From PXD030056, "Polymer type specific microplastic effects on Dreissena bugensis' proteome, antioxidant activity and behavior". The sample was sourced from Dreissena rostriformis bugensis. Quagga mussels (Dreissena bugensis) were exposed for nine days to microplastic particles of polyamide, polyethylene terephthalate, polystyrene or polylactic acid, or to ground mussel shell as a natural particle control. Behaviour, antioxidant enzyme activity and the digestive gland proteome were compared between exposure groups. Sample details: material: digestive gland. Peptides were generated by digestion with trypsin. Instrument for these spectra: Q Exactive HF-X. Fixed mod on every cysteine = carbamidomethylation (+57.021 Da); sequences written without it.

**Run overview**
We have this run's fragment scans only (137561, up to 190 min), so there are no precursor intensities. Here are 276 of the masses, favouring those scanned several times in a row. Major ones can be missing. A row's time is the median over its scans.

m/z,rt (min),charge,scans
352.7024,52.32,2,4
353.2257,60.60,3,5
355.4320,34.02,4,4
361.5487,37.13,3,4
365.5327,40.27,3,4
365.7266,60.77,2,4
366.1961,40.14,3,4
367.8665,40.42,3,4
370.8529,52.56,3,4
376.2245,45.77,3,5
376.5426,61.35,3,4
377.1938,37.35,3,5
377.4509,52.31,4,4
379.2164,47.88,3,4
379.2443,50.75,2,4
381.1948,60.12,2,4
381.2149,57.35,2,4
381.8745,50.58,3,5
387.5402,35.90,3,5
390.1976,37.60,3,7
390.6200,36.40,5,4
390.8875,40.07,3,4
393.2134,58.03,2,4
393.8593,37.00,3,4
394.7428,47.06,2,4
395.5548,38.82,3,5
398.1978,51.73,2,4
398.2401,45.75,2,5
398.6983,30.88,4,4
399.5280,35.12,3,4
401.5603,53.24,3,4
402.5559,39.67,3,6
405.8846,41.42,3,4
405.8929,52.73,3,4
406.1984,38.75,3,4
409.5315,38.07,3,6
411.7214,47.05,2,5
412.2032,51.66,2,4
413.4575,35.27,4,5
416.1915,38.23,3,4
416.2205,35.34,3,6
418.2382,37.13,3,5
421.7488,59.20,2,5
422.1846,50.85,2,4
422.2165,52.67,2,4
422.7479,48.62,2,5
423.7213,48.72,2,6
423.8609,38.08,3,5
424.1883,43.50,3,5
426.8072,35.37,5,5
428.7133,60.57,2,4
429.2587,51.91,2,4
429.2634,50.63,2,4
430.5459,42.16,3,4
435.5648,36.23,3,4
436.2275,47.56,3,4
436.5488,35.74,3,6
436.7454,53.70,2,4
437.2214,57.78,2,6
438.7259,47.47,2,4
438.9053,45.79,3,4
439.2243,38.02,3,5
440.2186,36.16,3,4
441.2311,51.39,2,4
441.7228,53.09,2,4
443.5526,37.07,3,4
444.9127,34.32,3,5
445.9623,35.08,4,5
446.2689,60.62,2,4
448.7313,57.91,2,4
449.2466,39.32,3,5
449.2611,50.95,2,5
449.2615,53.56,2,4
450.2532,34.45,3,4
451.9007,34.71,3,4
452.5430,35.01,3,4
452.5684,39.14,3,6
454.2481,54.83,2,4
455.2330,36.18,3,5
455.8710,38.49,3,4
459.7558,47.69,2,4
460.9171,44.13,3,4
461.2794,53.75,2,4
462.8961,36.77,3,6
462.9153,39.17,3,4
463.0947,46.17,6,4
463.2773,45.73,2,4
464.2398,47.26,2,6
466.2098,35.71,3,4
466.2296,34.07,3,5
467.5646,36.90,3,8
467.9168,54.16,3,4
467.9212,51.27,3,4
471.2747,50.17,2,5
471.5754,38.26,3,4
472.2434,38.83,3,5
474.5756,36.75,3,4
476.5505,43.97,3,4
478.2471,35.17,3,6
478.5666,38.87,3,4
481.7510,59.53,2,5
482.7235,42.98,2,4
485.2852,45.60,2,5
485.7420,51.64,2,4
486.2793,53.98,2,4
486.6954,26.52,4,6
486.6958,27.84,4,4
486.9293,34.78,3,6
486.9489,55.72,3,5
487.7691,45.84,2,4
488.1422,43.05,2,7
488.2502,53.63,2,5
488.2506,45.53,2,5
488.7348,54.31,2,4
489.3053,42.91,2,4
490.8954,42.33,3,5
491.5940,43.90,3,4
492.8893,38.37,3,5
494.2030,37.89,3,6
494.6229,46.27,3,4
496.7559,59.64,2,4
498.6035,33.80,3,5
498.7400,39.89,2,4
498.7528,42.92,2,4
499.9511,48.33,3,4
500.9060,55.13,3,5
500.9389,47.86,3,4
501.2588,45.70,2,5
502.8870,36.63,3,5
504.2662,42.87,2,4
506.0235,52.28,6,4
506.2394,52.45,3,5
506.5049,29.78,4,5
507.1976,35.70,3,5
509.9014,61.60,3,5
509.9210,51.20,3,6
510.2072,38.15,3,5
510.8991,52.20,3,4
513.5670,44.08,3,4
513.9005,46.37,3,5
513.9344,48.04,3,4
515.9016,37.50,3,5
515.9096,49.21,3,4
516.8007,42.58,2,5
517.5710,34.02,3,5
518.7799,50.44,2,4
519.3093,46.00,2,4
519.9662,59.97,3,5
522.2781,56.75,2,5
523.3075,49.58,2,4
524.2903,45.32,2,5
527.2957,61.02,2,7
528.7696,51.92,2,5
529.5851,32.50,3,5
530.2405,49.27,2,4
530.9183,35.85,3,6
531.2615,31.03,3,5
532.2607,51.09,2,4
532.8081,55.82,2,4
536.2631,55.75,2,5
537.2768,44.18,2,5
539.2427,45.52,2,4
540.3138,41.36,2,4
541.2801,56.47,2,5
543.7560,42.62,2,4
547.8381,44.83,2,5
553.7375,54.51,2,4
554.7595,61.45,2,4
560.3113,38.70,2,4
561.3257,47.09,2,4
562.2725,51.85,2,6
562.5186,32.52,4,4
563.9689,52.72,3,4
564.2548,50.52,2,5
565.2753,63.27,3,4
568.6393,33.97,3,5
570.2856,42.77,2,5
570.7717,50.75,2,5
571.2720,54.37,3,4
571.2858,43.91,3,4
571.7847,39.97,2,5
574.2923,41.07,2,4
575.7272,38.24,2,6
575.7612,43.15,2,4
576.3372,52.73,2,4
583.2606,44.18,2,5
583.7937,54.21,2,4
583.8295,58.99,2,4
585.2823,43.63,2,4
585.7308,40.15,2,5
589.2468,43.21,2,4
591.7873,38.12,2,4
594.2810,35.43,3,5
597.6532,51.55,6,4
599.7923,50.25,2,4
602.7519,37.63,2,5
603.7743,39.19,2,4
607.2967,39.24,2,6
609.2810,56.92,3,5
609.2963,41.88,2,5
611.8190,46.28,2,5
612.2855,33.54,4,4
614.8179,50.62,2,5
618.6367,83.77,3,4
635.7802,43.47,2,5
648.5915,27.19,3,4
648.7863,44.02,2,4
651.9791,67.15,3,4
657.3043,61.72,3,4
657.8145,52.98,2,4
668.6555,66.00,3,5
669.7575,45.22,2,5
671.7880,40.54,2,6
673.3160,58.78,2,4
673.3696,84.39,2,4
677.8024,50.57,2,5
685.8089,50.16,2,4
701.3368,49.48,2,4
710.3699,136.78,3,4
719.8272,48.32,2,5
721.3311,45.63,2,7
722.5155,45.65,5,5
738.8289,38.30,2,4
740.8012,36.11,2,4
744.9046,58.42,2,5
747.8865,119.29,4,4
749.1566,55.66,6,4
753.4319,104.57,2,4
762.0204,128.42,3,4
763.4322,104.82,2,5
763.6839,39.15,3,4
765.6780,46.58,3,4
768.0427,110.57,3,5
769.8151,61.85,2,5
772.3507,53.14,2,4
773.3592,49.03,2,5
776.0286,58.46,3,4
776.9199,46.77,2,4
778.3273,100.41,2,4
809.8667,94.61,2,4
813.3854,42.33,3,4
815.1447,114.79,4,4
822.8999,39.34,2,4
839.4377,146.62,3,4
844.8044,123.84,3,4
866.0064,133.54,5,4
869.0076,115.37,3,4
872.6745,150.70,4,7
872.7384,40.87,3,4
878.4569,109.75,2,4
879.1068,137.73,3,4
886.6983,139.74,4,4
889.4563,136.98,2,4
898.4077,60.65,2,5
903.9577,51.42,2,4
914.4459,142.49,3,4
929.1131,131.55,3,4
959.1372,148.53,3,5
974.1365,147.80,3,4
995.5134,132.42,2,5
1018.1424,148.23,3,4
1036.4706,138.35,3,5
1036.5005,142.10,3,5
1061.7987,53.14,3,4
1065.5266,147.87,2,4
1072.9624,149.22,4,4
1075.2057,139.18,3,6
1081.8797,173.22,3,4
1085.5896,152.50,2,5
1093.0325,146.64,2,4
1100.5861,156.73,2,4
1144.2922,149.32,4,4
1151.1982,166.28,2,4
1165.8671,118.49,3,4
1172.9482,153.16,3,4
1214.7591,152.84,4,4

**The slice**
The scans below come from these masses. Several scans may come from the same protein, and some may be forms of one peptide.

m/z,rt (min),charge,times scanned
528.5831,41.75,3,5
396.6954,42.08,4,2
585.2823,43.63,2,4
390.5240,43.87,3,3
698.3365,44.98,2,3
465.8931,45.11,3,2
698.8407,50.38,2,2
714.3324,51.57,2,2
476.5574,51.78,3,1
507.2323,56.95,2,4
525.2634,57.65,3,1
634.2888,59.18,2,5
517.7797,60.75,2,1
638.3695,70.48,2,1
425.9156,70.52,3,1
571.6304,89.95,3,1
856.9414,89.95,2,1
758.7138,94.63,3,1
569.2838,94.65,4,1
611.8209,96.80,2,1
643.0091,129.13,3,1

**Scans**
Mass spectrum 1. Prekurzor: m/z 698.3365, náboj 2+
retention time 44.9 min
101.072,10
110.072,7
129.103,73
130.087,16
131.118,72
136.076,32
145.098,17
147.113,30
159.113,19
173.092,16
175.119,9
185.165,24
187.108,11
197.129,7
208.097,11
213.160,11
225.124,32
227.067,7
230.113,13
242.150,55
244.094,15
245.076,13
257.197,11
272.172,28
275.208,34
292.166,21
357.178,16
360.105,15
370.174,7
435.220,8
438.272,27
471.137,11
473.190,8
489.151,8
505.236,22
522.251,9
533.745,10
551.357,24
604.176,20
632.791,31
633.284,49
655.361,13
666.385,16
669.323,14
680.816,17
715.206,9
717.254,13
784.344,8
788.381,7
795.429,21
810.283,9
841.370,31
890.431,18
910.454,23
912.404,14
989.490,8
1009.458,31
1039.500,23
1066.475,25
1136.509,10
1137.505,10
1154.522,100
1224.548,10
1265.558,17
Fragment annotation: imm. Q 101.072, y1-H2O 129.103, y1-NH3 130.087, imm. Y 136.076, y1 147.113, b2-NH3 225.124, internal DE-H2O 227.067, b2 242.150, internal QD 244.094, internal DE 245.076, y2-H2O 257.197, y2 275.208, internal YK 292.166, b3 357.178, internal DED 360.105, y3 438.272, internal DEDL 473.190, internal DEDE 489.151, y4 551.357, y10-H2O++ 632.791, y10-NH3++ 633.284, y5 666.385, y6 795.429, y7 910.454, y8 1039.500, y9-H2O 1136.509, y9-NH3 1137.505, y9 1154.522, y10-NH3 1265.558
Proposed sequence: LQDEDEDLYKK
ID confidence: 99%

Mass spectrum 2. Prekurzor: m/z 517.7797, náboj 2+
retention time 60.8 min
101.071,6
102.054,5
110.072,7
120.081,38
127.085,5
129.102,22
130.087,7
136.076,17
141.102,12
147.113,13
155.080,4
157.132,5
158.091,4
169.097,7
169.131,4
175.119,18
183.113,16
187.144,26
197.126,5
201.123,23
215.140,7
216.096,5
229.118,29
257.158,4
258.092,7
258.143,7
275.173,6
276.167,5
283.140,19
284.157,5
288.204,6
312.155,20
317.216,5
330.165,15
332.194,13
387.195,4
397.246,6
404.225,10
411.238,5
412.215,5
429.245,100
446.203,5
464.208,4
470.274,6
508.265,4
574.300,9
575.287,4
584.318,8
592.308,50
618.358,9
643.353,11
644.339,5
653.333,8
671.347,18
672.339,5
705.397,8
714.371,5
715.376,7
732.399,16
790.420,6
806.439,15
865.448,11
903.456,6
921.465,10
Fragment annotation: imm. Q 101.071, internal PG-CO 127.085, y1-H2O 129.102, y1-NH3 130.087, imm. Y 136.076, y1 147.113, internal PG 155.080, internal TI-CO 187.144, a2 201.123, internal TI 215.140, b2 229.118, y2-NH3 258.143, y2 275.173, internal PGQ 283.140, b3-H2O 312.155, b3 330.165, y3 332.194, y4-H2O 411.238, y4-NH3 412.215, y4 429.245, internal YPGQ 446.203, y5-NH3 575.287, y5 592.308, y6 705.397, y7 806.439, y8-H2O 903.456, y8 921.465
Proposed sequence: LDTIYPGQK
ID confidence: 99%

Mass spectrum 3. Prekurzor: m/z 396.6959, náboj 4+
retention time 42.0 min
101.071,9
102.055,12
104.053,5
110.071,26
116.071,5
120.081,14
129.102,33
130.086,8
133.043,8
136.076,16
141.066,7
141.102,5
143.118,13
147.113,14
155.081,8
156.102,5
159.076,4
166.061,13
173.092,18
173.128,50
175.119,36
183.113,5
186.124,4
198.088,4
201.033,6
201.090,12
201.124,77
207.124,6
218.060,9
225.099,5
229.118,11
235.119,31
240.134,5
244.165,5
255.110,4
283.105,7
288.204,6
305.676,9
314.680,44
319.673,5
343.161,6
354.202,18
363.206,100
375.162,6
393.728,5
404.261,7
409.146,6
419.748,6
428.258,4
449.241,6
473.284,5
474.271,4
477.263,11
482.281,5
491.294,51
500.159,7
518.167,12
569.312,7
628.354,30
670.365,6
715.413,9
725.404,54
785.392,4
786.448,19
Fragment annotation: imm. H 110.071, imm. C(cam) 133.043, y1 175.119, internal PH-CO 207.124, b2 218.060, internal HS 225.099, internal PH 235.119, y5-H2O++ 305.676, y5++ 314.680, internal DGGI 343.161, y6-H2O++ 354.202, y6++ 363.206, y3 404.261, y7++ 419.748, y4-H2O 473.284, y4-NH3 474.271, y8++ 477.263, y4 491.294, b6-H2O 500.159, b6 518.167, y5 628.354, y6 725.404
Proposed sequence: GCADGGIDIPHSTKR
ID confidence: 99%
Further peaks fit a co-eluting peptide: DISSDTSGHLR/3 at m/z 396.53, with b2 229.118, y2 288.204, y4 482.281, y5 569.312, y6 670.365, y7 785.392

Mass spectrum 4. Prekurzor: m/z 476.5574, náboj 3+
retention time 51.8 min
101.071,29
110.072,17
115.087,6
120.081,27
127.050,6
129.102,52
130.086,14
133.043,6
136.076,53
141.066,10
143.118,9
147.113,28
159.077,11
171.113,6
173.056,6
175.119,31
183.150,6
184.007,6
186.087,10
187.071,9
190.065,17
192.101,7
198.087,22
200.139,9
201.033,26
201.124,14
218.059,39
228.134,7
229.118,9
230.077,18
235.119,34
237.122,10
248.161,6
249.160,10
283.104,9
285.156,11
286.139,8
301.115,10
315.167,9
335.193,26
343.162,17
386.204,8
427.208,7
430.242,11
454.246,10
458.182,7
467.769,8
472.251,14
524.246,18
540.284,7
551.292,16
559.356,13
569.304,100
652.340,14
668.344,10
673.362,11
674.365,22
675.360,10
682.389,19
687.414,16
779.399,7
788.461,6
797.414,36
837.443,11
Relative to scan 3, the neutral mass is about 156.10 Da lighter. The peaks in common include scan 3's b2. Shifted by that mass, divided by the ion's charge: scan 3's y3 to 248.161 (y2 here), y4 to 335.193 (y3 here), y5 to 472.251 (y4 here), y6 to 569.304 (y5 here), y6++ to 285.156 (y5++ here).
Fragment annotation: imm. H 110.072, y1-H2O 129.102, y1-NH3 130.086, imm. C(cam) 133.043, y1 147.113, a2 190.065, b2 218.059, internal GGI 228.134, internal DGG 230.077, y2 248.161, y5++ 285.156, internal GID 286.139, internal ADGG 301.115, y3 335.193, internal DGGI 343.162, y4 472.251, y5-H2O 551.292, y5 569.304, y6 682.389, y7-H2O 779.399, y7 797.414
Proposed sequence: GCADGGIDIPHSTK
ID confidence: 99%

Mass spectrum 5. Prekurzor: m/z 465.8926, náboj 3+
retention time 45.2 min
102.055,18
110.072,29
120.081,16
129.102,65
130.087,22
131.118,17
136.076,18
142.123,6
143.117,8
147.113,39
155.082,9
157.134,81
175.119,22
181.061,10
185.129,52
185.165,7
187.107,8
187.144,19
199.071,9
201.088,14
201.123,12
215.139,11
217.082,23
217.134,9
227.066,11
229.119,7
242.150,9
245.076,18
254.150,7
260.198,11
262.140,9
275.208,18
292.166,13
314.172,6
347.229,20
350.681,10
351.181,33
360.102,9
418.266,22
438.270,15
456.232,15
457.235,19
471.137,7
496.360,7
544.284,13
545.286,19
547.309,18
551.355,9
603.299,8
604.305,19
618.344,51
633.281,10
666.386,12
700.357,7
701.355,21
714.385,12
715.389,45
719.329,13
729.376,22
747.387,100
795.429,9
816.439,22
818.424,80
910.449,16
Same neutral mass as scan 1, in a different charge state and at about the same time. The peaks in common include scan 1's b2, y1, y2, y3, y4, y5, y6 and y7.
Fragment annotation: imm. E 102.055, y1-H2O 129.102, y1-NH3 130.087, imm. Y 136.076, y1 147.113, b2 242.150, y2 275.208, y3 438.270, y4 551.355, y10-NH3++ 633.281, y5 666.386, y6 795.429, y7 910.449
Proposed sequence: LQDEDEDLYKK
ID confidence: 90%

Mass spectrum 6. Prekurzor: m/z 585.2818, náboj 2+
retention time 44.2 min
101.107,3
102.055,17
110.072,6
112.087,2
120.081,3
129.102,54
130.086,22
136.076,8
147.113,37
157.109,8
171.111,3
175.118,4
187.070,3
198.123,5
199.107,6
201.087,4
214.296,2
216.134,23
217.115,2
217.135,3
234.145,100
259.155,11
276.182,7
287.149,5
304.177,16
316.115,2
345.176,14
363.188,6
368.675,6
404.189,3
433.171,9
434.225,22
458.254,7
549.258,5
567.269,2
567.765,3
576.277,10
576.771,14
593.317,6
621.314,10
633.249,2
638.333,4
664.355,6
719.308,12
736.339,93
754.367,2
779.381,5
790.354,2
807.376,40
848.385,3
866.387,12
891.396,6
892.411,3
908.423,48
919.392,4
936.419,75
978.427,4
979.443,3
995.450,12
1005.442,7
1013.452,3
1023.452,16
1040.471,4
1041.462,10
Fragment annotation: imm. K 101.107, imm. E 102.055, imm. R-NH3 112.087, imm. F 120.081, y1-H2O 129.102, y1-NH3 130.086, imm. Y 136.076, y1 147.113, internal DA 187.070, internal AE 201.087, y2-H2O 216.134, y2-NH3 217.115, y2-H2O isotope 217.135, y2 234.145, a2 276.182, b2-NH3 287.149, b2 304.177, internal DAE 316.115, y3-H2O 345.176, y3 363.188, b6++ 368.675, b7++ 404.189, internal PGYD 433.171, y4 434.225, b4 458.254, parent-H2O++ 576.277, parent-NH3++ 576.771, a5 593.317, b5 621.314, internal PGYDAE 633.249, b6-NH3 719.308, b6 736.339, a7 779.381, b7-NH3 790.354, b7 807.376, y8-H2O 848.385, y8 866.387, a8 908.423, b8-NH3 919.392, b8 936.419, y9-H2O 995.450, b9-H2O 1005.442, y9 1013.452, b9 1023.452
Proposed sequence: RFPGYDAESK
ID confidence: 99%

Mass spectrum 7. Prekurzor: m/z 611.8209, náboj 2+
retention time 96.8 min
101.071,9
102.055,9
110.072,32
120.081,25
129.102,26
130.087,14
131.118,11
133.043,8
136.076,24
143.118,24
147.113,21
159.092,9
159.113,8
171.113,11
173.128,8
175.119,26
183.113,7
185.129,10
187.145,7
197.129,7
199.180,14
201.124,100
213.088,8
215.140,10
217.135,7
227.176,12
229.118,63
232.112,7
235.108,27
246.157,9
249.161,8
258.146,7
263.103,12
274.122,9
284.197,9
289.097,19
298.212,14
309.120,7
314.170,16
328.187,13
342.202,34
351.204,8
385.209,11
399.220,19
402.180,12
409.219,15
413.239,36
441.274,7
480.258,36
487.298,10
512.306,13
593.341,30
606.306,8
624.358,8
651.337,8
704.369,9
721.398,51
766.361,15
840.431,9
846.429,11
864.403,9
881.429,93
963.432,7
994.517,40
Fragment annotation: -
Proposed sequence: no peptide assigned

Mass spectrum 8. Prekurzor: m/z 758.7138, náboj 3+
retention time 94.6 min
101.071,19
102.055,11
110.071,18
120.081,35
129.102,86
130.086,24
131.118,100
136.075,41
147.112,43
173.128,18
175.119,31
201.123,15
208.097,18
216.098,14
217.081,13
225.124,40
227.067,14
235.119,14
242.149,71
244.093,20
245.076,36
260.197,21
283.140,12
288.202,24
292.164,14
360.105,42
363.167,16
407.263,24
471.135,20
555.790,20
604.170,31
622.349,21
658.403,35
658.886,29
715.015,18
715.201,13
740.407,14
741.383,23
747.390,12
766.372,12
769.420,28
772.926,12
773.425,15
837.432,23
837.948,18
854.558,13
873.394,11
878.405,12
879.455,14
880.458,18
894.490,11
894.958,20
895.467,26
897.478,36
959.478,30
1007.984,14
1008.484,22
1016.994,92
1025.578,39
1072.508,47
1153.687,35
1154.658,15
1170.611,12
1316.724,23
Against scan 1, this peptide measures about 878.46 Da heavier. Shared peaks include scan 1's b2 and y1. Shifted by that mass: scan 1's y3 to 1316.724 (y10 here).
Fragment annotation: imm. Q 101.071, imm. E 102.055, imm. F 120.081, y1-H2O 129.102, y1-NH3 130.086, imm. Y 136.075, y1 147.112, internal SQ 216.098, internal DE-CO 217.081, b2-NH3 225.124, internal DE-H2O 227.067, b2 242.149, internal QD 244.093, internal DE 245.076, y2 260.197, internal YK 292.164, internal DED 360.105, internal QFS 363.167, y3 407.263, y5 622.349, y6 769.420, y12++ 772.926, y12++ isotope 773.425, y13++ 837.432, y7-H2O 879.455, y7-NH3 880.458, y14++ 894.958, y14++ isotope 895.467, y7 897.478, y15++ 959.478, b16++ 1007.984, y16-NH3++ 1008.484, y16++ 1016.994, y8 1025.578, y17-NH3++ 1072.508, y10 1316.724
Proposed sequence: LQDEDEDLYKKQFSQFIK
ID confidence: 99%

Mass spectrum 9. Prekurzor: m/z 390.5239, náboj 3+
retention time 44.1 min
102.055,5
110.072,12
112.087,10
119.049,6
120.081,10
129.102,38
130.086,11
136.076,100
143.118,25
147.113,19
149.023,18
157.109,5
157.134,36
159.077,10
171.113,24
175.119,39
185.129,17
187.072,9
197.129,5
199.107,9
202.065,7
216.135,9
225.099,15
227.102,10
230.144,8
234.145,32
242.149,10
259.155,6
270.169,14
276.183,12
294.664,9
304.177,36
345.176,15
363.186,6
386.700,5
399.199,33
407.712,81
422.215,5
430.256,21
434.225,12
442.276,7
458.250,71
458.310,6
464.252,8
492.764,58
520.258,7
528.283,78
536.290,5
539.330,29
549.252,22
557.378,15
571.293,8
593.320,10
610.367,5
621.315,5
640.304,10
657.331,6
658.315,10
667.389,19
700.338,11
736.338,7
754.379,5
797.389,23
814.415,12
Same neutral mass as scan 6, at another charge and at about the same time. The peaks in common include that scan's b2, b4, b5, b6, y1, y2, y3 and y4.
Fragment annotation: imm. E 102.055, imm. R-NH3 112.087, imm. F 120.081, y1-H2O 129.102, y1-NH3 130.086, imm. Y 136.076, y1 147.113, y2-H2O 216.135, y2 234.145, a2 276.183, b2 304.177, y3-H2O 345.176, y3 363.186, a4 430.256, y4 434.225, b4 458.250, y5 549.252, a5 593.320, b5 621.315, b6 736.338
Proposed sequence: RFPGYDAESK
ID confidence: 99%

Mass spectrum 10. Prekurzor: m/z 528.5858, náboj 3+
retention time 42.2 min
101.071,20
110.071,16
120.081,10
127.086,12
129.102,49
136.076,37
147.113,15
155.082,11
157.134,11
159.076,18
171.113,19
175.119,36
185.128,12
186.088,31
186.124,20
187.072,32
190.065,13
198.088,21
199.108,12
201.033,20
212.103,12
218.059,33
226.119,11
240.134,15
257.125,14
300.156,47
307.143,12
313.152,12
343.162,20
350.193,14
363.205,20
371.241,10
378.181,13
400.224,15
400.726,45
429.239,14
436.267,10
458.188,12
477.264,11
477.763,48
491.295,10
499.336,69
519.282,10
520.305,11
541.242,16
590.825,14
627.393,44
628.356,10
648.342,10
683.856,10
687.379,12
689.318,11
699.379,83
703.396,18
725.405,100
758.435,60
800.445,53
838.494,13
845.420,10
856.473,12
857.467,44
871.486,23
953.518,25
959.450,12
The same neutral mass as scan 3, at another charge and at about the same time. Shared peaks include that scan's b2, y1, y4, y5, y6, y6++ and y8++.
Fragment annotation: imm. H 110.071, y1 175.119, a2 190.065, b2 218.059, internal DGGI 343.162, y6++ 363.205, y8++ 477.264, y4 491.295, y11++ 590.825, y5 628.356, y12++ 648.342, y13++ 683.856, y6 725.405, y7 838.494, y8 953.518
Proposed sequence: GCADGGIDIPHSTKR
ID confidence: 90%

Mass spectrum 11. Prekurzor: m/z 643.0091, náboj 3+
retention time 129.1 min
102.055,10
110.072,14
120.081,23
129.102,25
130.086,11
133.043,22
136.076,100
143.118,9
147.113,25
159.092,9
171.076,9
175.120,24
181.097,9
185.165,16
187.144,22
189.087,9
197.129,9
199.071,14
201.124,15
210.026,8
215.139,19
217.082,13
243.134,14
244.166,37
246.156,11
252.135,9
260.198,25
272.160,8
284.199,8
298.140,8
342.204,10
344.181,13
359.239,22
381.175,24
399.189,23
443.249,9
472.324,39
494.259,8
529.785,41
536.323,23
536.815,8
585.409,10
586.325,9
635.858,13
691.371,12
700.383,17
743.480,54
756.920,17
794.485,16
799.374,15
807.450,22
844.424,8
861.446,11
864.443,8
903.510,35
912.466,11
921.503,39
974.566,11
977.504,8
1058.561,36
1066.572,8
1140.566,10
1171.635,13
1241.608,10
Fragment annotation: a2 129.102, imm. C(cam) 133.043, imm. Y 136.076, y1 175.120, y2 246.156, internal GLT 272.160, internal GLL 284.199, y3 359.239, y8-H2O++ 443.249, y4 472.324, y5 585.409, y7 743.480, b9-NH3 844.424, b9 861.446, y8 903.510, y9 1066.572
Proposed sequence: VGLTNYAAAYCTGLLIAR
ID confidence: 90%

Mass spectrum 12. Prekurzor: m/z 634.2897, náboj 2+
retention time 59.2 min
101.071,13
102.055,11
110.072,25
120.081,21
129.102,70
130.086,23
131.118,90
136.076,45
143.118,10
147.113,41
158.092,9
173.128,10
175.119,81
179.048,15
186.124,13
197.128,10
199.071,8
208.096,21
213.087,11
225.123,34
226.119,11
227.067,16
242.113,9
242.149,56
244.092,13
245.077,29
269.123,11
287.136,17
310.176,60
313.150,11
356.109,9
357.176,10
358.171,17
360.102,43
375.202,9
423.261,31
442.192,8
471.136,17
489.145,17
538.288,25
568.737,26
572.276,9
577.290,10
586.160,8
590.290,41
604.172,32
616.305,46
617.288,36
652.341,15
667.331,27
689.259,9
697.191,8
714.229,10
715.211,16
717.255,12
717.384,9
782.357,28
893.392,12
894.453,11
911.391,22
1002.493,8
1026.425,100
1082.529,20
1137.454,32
Against scan 5, the neutral mass is about 128.09 Da lighter. Shared peaks include scan 5's b2 and y1. Moved by the same mass: scan 5's y3 to 310.176 (y2 here), y4 to 423.261 (y3 here), y5 to 538.288 (y4 here), y6 to 667.331 (y5 here), y7 to 782.357 (y6 here).
Fragment annotation: imm. Q 101.071, imm. E 102.055, y1-H2O 129.102, y1-NH3 130.086, imm. Y 136.076, y1 147.113, b2-NH3 225.123, b2 242.149, y2 310.176, b3 357.176, internal DED 360.102, y3 423.261, internal DEDE 489.145, y4 538.288, y9-H2O++ 568.737, y5 667.331, y6 782.357, y7-H2O 893.392, y7 911.391, y8 1026.425, y9-NH3 1137.454
Proposed sequence: LQDEDEDLYK
ID confidence: 99%

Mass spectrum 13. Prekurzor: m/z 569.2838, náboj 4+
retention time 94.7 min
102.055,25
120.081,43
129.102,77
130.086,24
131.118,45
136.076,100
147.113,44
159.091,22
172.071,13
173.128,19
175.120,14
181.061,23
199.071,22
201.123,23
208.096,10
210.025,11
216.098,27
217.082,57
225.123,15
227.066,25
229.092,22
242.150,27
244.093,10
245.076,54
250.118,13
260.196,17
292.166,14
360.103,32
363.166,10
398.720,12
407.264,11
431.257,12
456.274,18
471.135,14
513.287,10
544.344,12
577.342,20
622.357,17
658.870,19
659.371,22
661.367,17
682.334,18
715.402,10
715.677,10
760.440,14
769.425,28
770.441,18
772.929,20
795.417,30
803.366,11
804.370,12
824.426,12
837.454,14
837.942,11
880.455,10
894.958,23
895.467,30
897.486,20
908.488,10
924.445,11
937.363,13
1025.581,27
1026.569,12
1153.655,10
The same neutral mass as scan 8, at another charge and at about the same time. Recurring here: scan 8's y2, y3, y5, y6, y7, y8, y12++ and y14++.
Fragment annotation: imm. E 102.055, imm. F 120.081, y1-H2O 129.102, y1-NH3 130.086, imm. Y 136.076, y1 147.113, b2-NH3 225.123, b2 242.150, y2 260.196, internal DED 360.103, internal QFS 363.166, y3 407.264, y8++ 513.287, y9++ 577.342, y5 622.357, y10++ 658.870, y10++ isotope 659.371, y11++ 715.402, y6 769.425, y12++ 772.929, y13++ 837.454, y7-NH3 880.455, y14++ 894.958, y14++ isotope 895.467, y7 897.486, y8 1025.581, y9 1153.655
Proposed sequence: LQDEDEDLYKKQFSQFIK
ID confidence: 90%

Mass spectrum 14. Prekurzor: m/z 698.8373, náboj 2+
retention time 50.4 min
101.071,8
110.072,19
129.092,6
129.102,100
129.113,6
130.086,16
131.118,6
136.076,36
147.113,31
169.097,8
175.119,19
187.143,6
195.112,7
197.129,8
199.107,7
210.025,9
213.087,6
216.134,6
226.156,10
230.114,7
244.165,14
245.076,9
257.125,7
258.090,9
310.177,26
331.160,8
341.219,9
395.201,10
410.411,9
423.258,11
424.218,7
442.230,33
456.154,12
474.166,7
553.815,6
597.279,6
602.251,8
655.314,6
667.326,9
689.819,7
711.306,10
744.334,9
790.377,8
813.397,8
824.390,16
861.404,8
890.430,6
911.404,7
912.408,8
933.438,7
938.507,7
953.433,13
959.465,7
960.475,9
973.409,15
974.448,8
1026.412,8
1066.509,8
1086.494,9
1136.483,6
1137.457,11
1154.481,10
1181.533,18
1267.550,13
Fragment annotation: imm. Q 101.071, y1-H2O 129.102, y1-NH3 130.086, imm. Y 136.076, y1 147.113, y2 310.177, y3 423.258, b5-NH3 597.279, y5 667.326, parent-NH3++ 689.819, y7 911.404, y7 isotope 912.408, b8 973.409, y8 1026.412, b9 1086.494, y9-H2O 1136.483, y9-NH3 1137.457, y9 1154.481, y10 1267.550
Proposed sequence: KLQDEDEDLYK with an M+1 precursor
ID confidence: 99%

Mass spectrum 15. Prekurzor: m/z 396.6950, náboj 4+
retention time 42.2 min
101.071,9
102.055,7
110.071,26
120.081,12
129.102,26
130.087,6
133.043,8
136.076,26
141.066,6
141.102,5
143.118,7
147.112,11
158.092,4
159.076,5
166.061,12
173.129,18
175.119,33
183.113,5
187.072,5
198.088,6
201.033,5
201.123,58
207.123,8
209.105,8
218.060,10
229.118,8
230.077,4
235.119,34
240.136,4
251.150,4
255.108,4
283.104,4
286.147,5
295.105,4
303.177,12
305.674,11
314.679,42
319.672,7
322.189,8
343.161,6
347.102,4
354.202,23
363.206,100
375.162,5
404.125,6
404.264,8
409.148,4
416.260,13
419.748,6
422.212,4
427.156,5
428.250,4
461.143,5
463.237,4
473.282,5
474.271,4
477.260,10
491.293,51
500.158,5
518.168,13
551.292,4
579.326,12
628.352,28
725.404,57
Same precursor as scan 3 and at about the same time. The peaks in common include that scan's y3, y4, y5, y5++, y6, y6++, y7++ and y8++.
Fragment annotation: imm. H 110.071, imm. C(cam) 133.043, y1-NH3 158.092, internal AD-CO 159.076, y1 175.119, internal AD 187.072, internal ID-CO 201.123, internal PH-CO 207.123, b2 218.060, internal ID 229.118, internal DGG 230.077, internal PH 235.119, y5-H2O++ 305.674, y5++ 314.679, internal DGGI 343.161, internal CAD 347.102, y6-H2O++ 354.202, y6++ 363.206, b4 404.125, y3 404.264, y7++ 419.748, b5 461.143, y4-H2O 473.282, y4-NH3 474.271, y8++ 477.260, y4 491.293, b6-H2O 500.158, b6 518.168, internal PHSTK 551.292, y5 628.352, y6 725.404
Proposed sequence: GCADGGIDIPHSTKR
ID confidence: 99%

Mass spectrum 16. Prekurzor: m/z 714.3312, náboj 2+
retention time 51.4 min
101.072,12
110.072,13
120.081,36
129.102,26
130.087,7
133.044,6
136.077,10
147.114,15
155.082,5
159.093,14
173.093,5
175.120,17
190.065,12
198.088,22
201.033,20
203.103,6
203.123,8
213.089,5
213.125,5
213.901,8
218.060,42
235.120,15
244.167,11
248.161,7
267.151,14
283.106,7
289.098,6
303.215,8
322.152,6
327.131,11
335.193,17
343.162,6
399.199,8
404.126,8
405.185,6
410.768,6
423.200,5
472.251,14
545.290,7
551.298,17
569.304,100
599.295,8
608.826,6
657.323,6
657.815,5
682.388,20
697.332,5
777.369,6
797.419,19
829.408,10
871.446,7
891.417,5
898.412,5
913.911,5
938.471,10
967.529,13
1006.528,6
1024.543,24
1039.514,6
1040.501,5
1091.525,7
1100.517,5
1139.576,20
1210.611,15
Same neutral mass as scan 4, in a different charge state and at about the same time. Shared peaks include that scan's b2, y1, y2, y3, y4, y5, y6 and y7.
Fragment annotation: imm. H 110.072, y1-H2O 129.102, y1-NH3 130.087, imm. C(cam) 133.044, y1 147.114, a2 190.065, b2 218.060, internal PH 235.120, y2 248.161, b3 289.098, internal PHS 322.152, y3 335.193, internal DGGI 343.162, b4 404.126, internal PHST 423.200, y4 472.251, y5-H2O 551.298, y5 569.304, y6 682.388, y7 797.419, y9 967.529, y10-H2O 1006.528, y10 1024.543, y11 1139.576, y12 1210.611
Proposed sequence: GCADGGIDIPHSTK
ID confidence: 99%

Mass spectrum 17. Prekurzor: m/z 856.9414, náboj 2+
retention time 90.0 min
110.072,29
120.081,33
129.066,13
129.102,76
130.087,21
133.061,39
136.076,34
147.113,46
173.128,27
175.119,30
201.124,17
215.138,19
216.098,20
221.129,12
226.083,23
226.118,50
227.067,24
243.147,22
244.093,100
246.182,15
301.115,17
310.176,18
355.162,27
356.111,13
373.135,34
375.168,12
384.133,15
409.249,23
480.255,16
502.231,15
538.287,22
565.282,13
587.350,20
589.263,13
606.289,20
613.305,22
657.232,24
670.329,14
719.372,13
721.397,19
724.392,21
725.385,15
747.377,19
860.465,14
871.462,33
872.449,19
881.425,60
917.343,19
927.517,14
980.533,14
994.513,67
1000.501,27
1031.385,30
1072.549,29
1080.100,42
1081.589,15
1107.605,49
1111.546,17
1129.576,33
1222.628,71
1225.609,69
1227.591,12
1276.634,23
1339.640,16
Fragment annotation: -
Proposed sequence: no peptide assigned

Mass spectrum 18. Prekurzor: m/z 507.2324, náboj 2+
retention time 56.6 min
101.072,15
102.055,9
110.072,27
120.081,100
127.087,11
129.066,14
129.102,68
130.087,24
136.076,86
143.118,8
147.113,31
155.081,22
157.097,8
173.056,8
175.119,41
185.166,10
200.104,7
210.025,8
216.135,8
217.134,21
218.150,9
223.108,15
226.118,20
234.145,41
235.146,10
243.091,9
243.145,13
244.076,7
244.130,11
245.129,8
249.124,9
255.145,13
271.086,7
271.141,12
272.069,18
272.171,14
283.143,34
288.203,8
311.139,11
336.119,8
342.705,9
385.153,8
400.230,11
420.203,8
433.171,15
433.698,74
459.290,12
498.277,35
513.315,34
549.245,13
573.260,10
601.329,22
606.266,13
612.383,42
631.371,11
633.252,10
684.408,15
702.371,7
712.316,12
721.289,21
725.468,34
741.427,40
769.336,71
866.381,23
Compared with scan 6, the neutral mass is about 156.10 Da lighter. The peaks in common include that scan's y1, y2 and y8.
Fragment annotation: imm. E 102.055, imm. F 120.081, y1-H2O 129.102, y1-NH3 130.087, imm. Y 136.076, y1 147.113, y2-H2O 216.135, a2 217.134, y2 234.145, y2 isotope 235.146, b2 245.129, internal GYD 336.119, internal PGYD 433.171, y8++ 433.698, y5 549.245, internal PGYDAE 633.252, y6 712.316, y7 769.336, y8 866.381
Proposed sequence: FPGYDAESK
ID confidence: 99%

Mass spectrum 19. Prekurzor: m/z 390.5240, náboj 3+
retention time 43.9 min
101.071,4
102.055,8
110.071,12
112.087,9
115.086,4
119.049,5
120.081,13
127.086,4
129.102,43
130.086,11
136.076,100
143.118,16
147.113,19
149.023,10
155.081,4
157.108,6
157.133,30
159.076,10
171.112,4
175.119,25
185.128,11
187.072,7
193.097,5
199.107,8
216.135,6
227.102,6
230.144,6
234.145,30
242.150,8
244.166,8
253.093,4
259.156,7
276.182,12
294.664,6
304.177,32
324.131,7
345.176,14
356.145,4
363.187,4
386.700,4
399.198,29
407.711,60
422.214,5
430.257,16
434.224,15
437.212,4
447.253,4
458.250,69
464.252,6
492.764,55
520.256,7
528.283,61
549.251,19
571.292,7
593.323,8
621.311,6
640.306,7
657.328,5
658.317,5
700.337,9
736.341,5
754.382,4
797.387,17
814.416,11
Same precursor as scan 9 and at about the same time. Recurring here: that scan's b4, b5, b6, y1, y2, y3, y4 and y5.
Fragment annotation: imm. E 102.055, imm. R-NH3 112.087, imm. F 120.081, y1-H2O 129.102, y1-NH3 130.086, imm. Y 136.076, y1 147.113, y2-H2O 216.135, y2 234.145, a2 276.182, b2 304.177, y3-H2O 345.176, y3 363.187, a4 430.257, y4 434.224, b4 458.250, y5 549.251, a5 593.323, b5 621.311, b6 736.341
Proposed sequence: RFPGYDAESK
ID confidence: 99%

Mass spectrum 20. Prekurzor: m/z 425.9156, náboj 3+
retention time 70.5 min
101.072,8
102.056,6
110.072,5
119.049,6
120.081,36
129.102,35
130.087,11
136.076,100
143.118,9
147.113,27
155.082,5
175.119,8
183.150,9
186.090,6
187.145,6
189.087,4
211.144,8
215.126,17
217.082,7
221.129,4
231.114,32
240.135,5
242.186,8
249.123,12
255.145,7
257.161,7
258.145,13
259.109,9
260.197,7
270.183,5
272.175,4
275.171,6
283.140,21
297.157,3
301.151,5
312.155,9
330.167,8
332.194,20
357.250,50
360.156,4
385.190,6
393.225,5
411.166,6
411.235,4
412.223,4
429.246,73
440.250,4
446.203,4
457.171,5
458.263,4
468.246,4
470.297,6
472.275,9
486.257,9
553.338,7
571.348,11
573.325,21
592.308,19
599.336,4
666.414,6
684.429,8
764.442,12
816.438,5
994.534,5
Relative to scan 2, the neutral mass is about 241.18 Da heavier. Shared peaks include scan 2's y1, y2, y3, y4 and y5. Moved by the same mass: that scan's b2 to 470.297 (b4 here), b3 to 571.348 (b5 here).
Fragment annotation: imm. Q 101.072, y1-H2O 129.102, y1-NH3 130.087, imm. Y 136.076, y1 147.113, internal PG 155.082, internal DT-CO 189.087, y4++ 215.126, internal DT 217.082, b2 242.186, y2-H2O 257.161, y2-NH3 258.145, y2 275.171, internal PGQ 283.140, internal LDT-H2O 312.155, internal LDT 330.167, y3 332.194, y4-H2O 411.235, y4-NH3 412.223, y4 429.246, internal YPGQ 446.203, internal KLDT 458.263, b4 470.297, b5-H2O 553.338, b5 571.348, y5 592.308, b6-H2O 666.414, b6 684.429
Proposed sequence: LKLDTIYPGQK
ID confidence: 99%

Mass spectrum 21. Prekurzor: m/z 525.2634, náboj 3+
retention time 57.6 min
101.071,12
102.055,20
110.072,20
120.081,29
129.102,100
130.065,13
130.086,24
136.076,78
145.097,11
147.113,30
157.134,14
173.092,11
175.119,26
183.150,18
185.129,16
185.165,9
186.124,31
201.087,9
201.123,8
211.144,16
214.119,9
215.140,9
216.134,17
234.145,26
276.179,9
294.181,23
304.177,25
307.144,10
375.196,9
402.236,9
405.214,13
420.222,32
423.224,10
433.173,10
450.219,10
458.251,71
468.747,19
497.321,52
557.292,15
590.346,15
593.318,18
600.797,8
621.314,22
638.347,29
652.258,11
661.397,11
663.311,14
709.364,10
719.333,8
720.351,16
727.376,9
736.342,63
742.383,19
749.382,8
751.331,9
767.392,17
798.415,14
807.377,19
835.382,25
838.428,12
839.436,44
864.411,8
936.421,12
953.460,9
Compared with scan 19, this peptide measures about 404.22 Da heavier. Recurring here: that scan's b2, b4, b5, b6 and y1. Moved by the same mass: that scan's y3 to 767.392 (y6 here), y4 to 838.428 (y7 here), y5 to 953.460 (y8 here).
Fragment annotation: imm. E 102.055, imm. F 120.081, y1-H2O 129.102, y1-NH3 130.086, imm. Y 136.076, y1 147.113, a2 276.179, y2 294.181, b2 304.177, y6-H2O++ 375.196, y3-H2O 405.214, y3 423.224, internal PGYD 433.173, b4 458.251, a5 593.318, b5 621.314, y5 638.347, b6 736.342, y6-H2O 749.382, y6 767.392, b7 807.377, y7 838.428, b8 936.421, y8 953.460
Proposed sequence: RFPGYDAESKEFK
ID confidence: 90%

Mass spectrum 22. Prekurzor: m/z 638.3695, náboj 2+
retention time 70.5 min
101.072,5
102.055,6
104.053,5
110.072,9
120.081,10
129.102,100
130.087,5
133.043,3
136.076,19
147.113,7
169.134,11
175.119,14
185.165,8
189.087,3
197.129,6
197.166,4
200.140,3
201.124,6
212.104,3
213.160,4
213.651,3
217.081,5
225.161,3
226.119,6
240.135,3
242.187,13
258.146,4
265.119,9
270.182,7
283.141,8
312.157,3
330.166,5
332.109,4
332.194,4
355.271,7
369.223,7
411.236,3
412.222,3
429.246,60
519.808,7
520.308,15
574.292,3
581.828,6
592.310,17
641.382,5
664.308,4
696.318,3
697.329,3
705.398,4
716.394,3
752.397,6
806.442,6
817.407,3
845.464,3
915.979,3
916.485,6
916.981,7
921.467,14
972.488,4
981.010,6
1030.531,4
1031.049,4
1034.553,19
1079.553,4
The same neutral mass as scan 20, in a different charge state and at about the same time. Shared peaks include scan 20's b2, y1, y3, y4 and y5.
Fragment annotation: imm. Q 101.072, y1-H2O 129.102, y1-NH3 130.087, imm. Y 136.076, y1 147.113, b2-NH3 225.161, b2 242.187, y2-NH3 258.146, internal PGQ 283.141, internal LDT-H2O 312.157, internal LDT 330.166, y3 332.194, b3 355.271, y4-H2O 411.236, y4-NH3 412.222, y4 429.246, y10++ 581.828, y5 592.310, y6 705.398, y7 806.442, y8 921.467, y9 1034.553
Proposed sequence: LKLDTIYPGQK
ID confidence: 99%

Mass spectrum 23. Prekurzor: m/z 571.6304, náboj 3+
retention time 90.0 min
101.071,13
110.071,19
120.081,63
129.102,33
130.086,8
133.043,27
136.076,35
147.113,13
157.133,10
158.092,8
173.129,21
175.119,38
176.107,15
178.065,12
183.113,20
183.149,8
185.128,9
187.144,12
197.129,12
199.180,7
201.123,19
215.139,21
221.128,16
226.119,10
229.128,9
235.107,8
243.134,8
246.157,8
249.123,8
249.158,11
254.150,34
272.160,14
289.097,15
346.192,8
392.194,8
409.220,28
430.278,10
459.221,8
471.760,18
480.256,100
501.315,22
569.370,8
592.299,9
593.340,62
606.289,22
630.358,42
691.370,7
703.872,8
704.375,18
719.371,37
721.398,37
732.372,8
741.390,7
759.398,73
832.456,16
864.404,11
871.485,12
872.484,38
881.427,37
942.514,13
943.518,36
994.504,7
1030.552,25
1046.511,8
Fragment annotation: -
Proposed sequence: no peptide assigned

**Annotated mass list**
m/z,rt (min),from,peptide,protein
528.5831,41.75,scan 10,GCADGGIDIPHSTKR,Large ribosomal subunit protein uL18 (A0A9D4J6Z2)
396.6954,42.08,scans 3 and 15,GCADGGIDIPHSTKR,Large ribosomal subunit protein uL18 (A0A9D4J6Z2)
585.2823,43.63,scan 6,RFPGYDAESK,Large ribosomal subunit protein uL18 (A0A9D4J6Z2)
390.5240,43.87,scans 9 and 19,RFPGYDAESK,Large ribosomal subunit protein uL18 (A0A9D4J6Z2)
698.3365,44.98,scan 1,LQDEDEDLYKK,Large ribosomal subunit protein uL18 (A0A9D4J6Z2)
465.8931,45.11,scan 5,LQDEDEDLYKK,Large ribosomal subunit protein uL18 (A0A9D4J6Z2)
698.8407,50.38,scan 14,KLQDEDEDLYK with an M+1 precursor,Large ribosomal subunit protein uL18 (A0A9D4J6Z2)
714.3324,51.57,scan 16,GCADGGIDIPHSTK,Large ribosomal subunit protein uL18 (A0A9D4J6Z2)
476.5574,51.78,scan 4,GCADGGIDIPHSTK,Large ribosomal subunit protein uL18 (A0A9D4J6Z2)
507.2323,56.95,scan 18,FPGYDAESK,Large ribosomal subunit protein uL18 (A0A9D4J6Z2)
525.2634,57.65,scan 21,RFPGYDAESKEFK,Large ribosomal subunit protein uL18 (A0A9D4J6Z2)
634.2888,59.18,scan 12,LQDEDEDLYK,Large ribosomal subunit protein uL18 (A0A9D4J6Z2)
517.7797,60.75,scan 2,LDTIYPGQK,Large ribosomal subunit protein uL18 (A0A9D4J6Z2)
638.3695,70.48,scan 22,LKLDTIYPGQK,Large ribosomal subunit protein uL18 (A0A9D4J6Z2)
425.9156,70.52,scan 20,LKLDTIYPGQK,Large ribosomal subunit protein uL18 (A0A9D4J6Z2)
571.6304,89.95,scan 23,no label,-
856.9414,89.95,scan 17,no label,-
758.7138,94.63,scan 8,LQDEDEDLYKKQFSQFIK,Large ribosomal subunit protein uL18 (A0A9D4J6Z2)
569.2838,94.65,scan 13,LQDEDEDLYKKQFSQFIK,Large ribosomal subunit protein uL18 (A0A9D4J6Z2)
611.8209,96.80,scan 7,no label,-
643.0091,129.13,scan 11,VGLTNYAAAYCTGLLIAR,Large ribosomal subunit protein uL18 (A0A9D4J6Z2)

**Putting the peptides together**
- Scans 1, 2, 3, 4, 5, 6, 8, 9, 10, 11, 12, 13, 14, 15, 16, 18, 19, 20, 21 and 22: 12 peptides of Large ribosomal subunit protein uL18 (DPMN_151457, A0A9D4J6Z2, Dreissena polymorpha). These scans cover residues 90-107, 113-123, 165-191 and 210-228 of its 299 residues.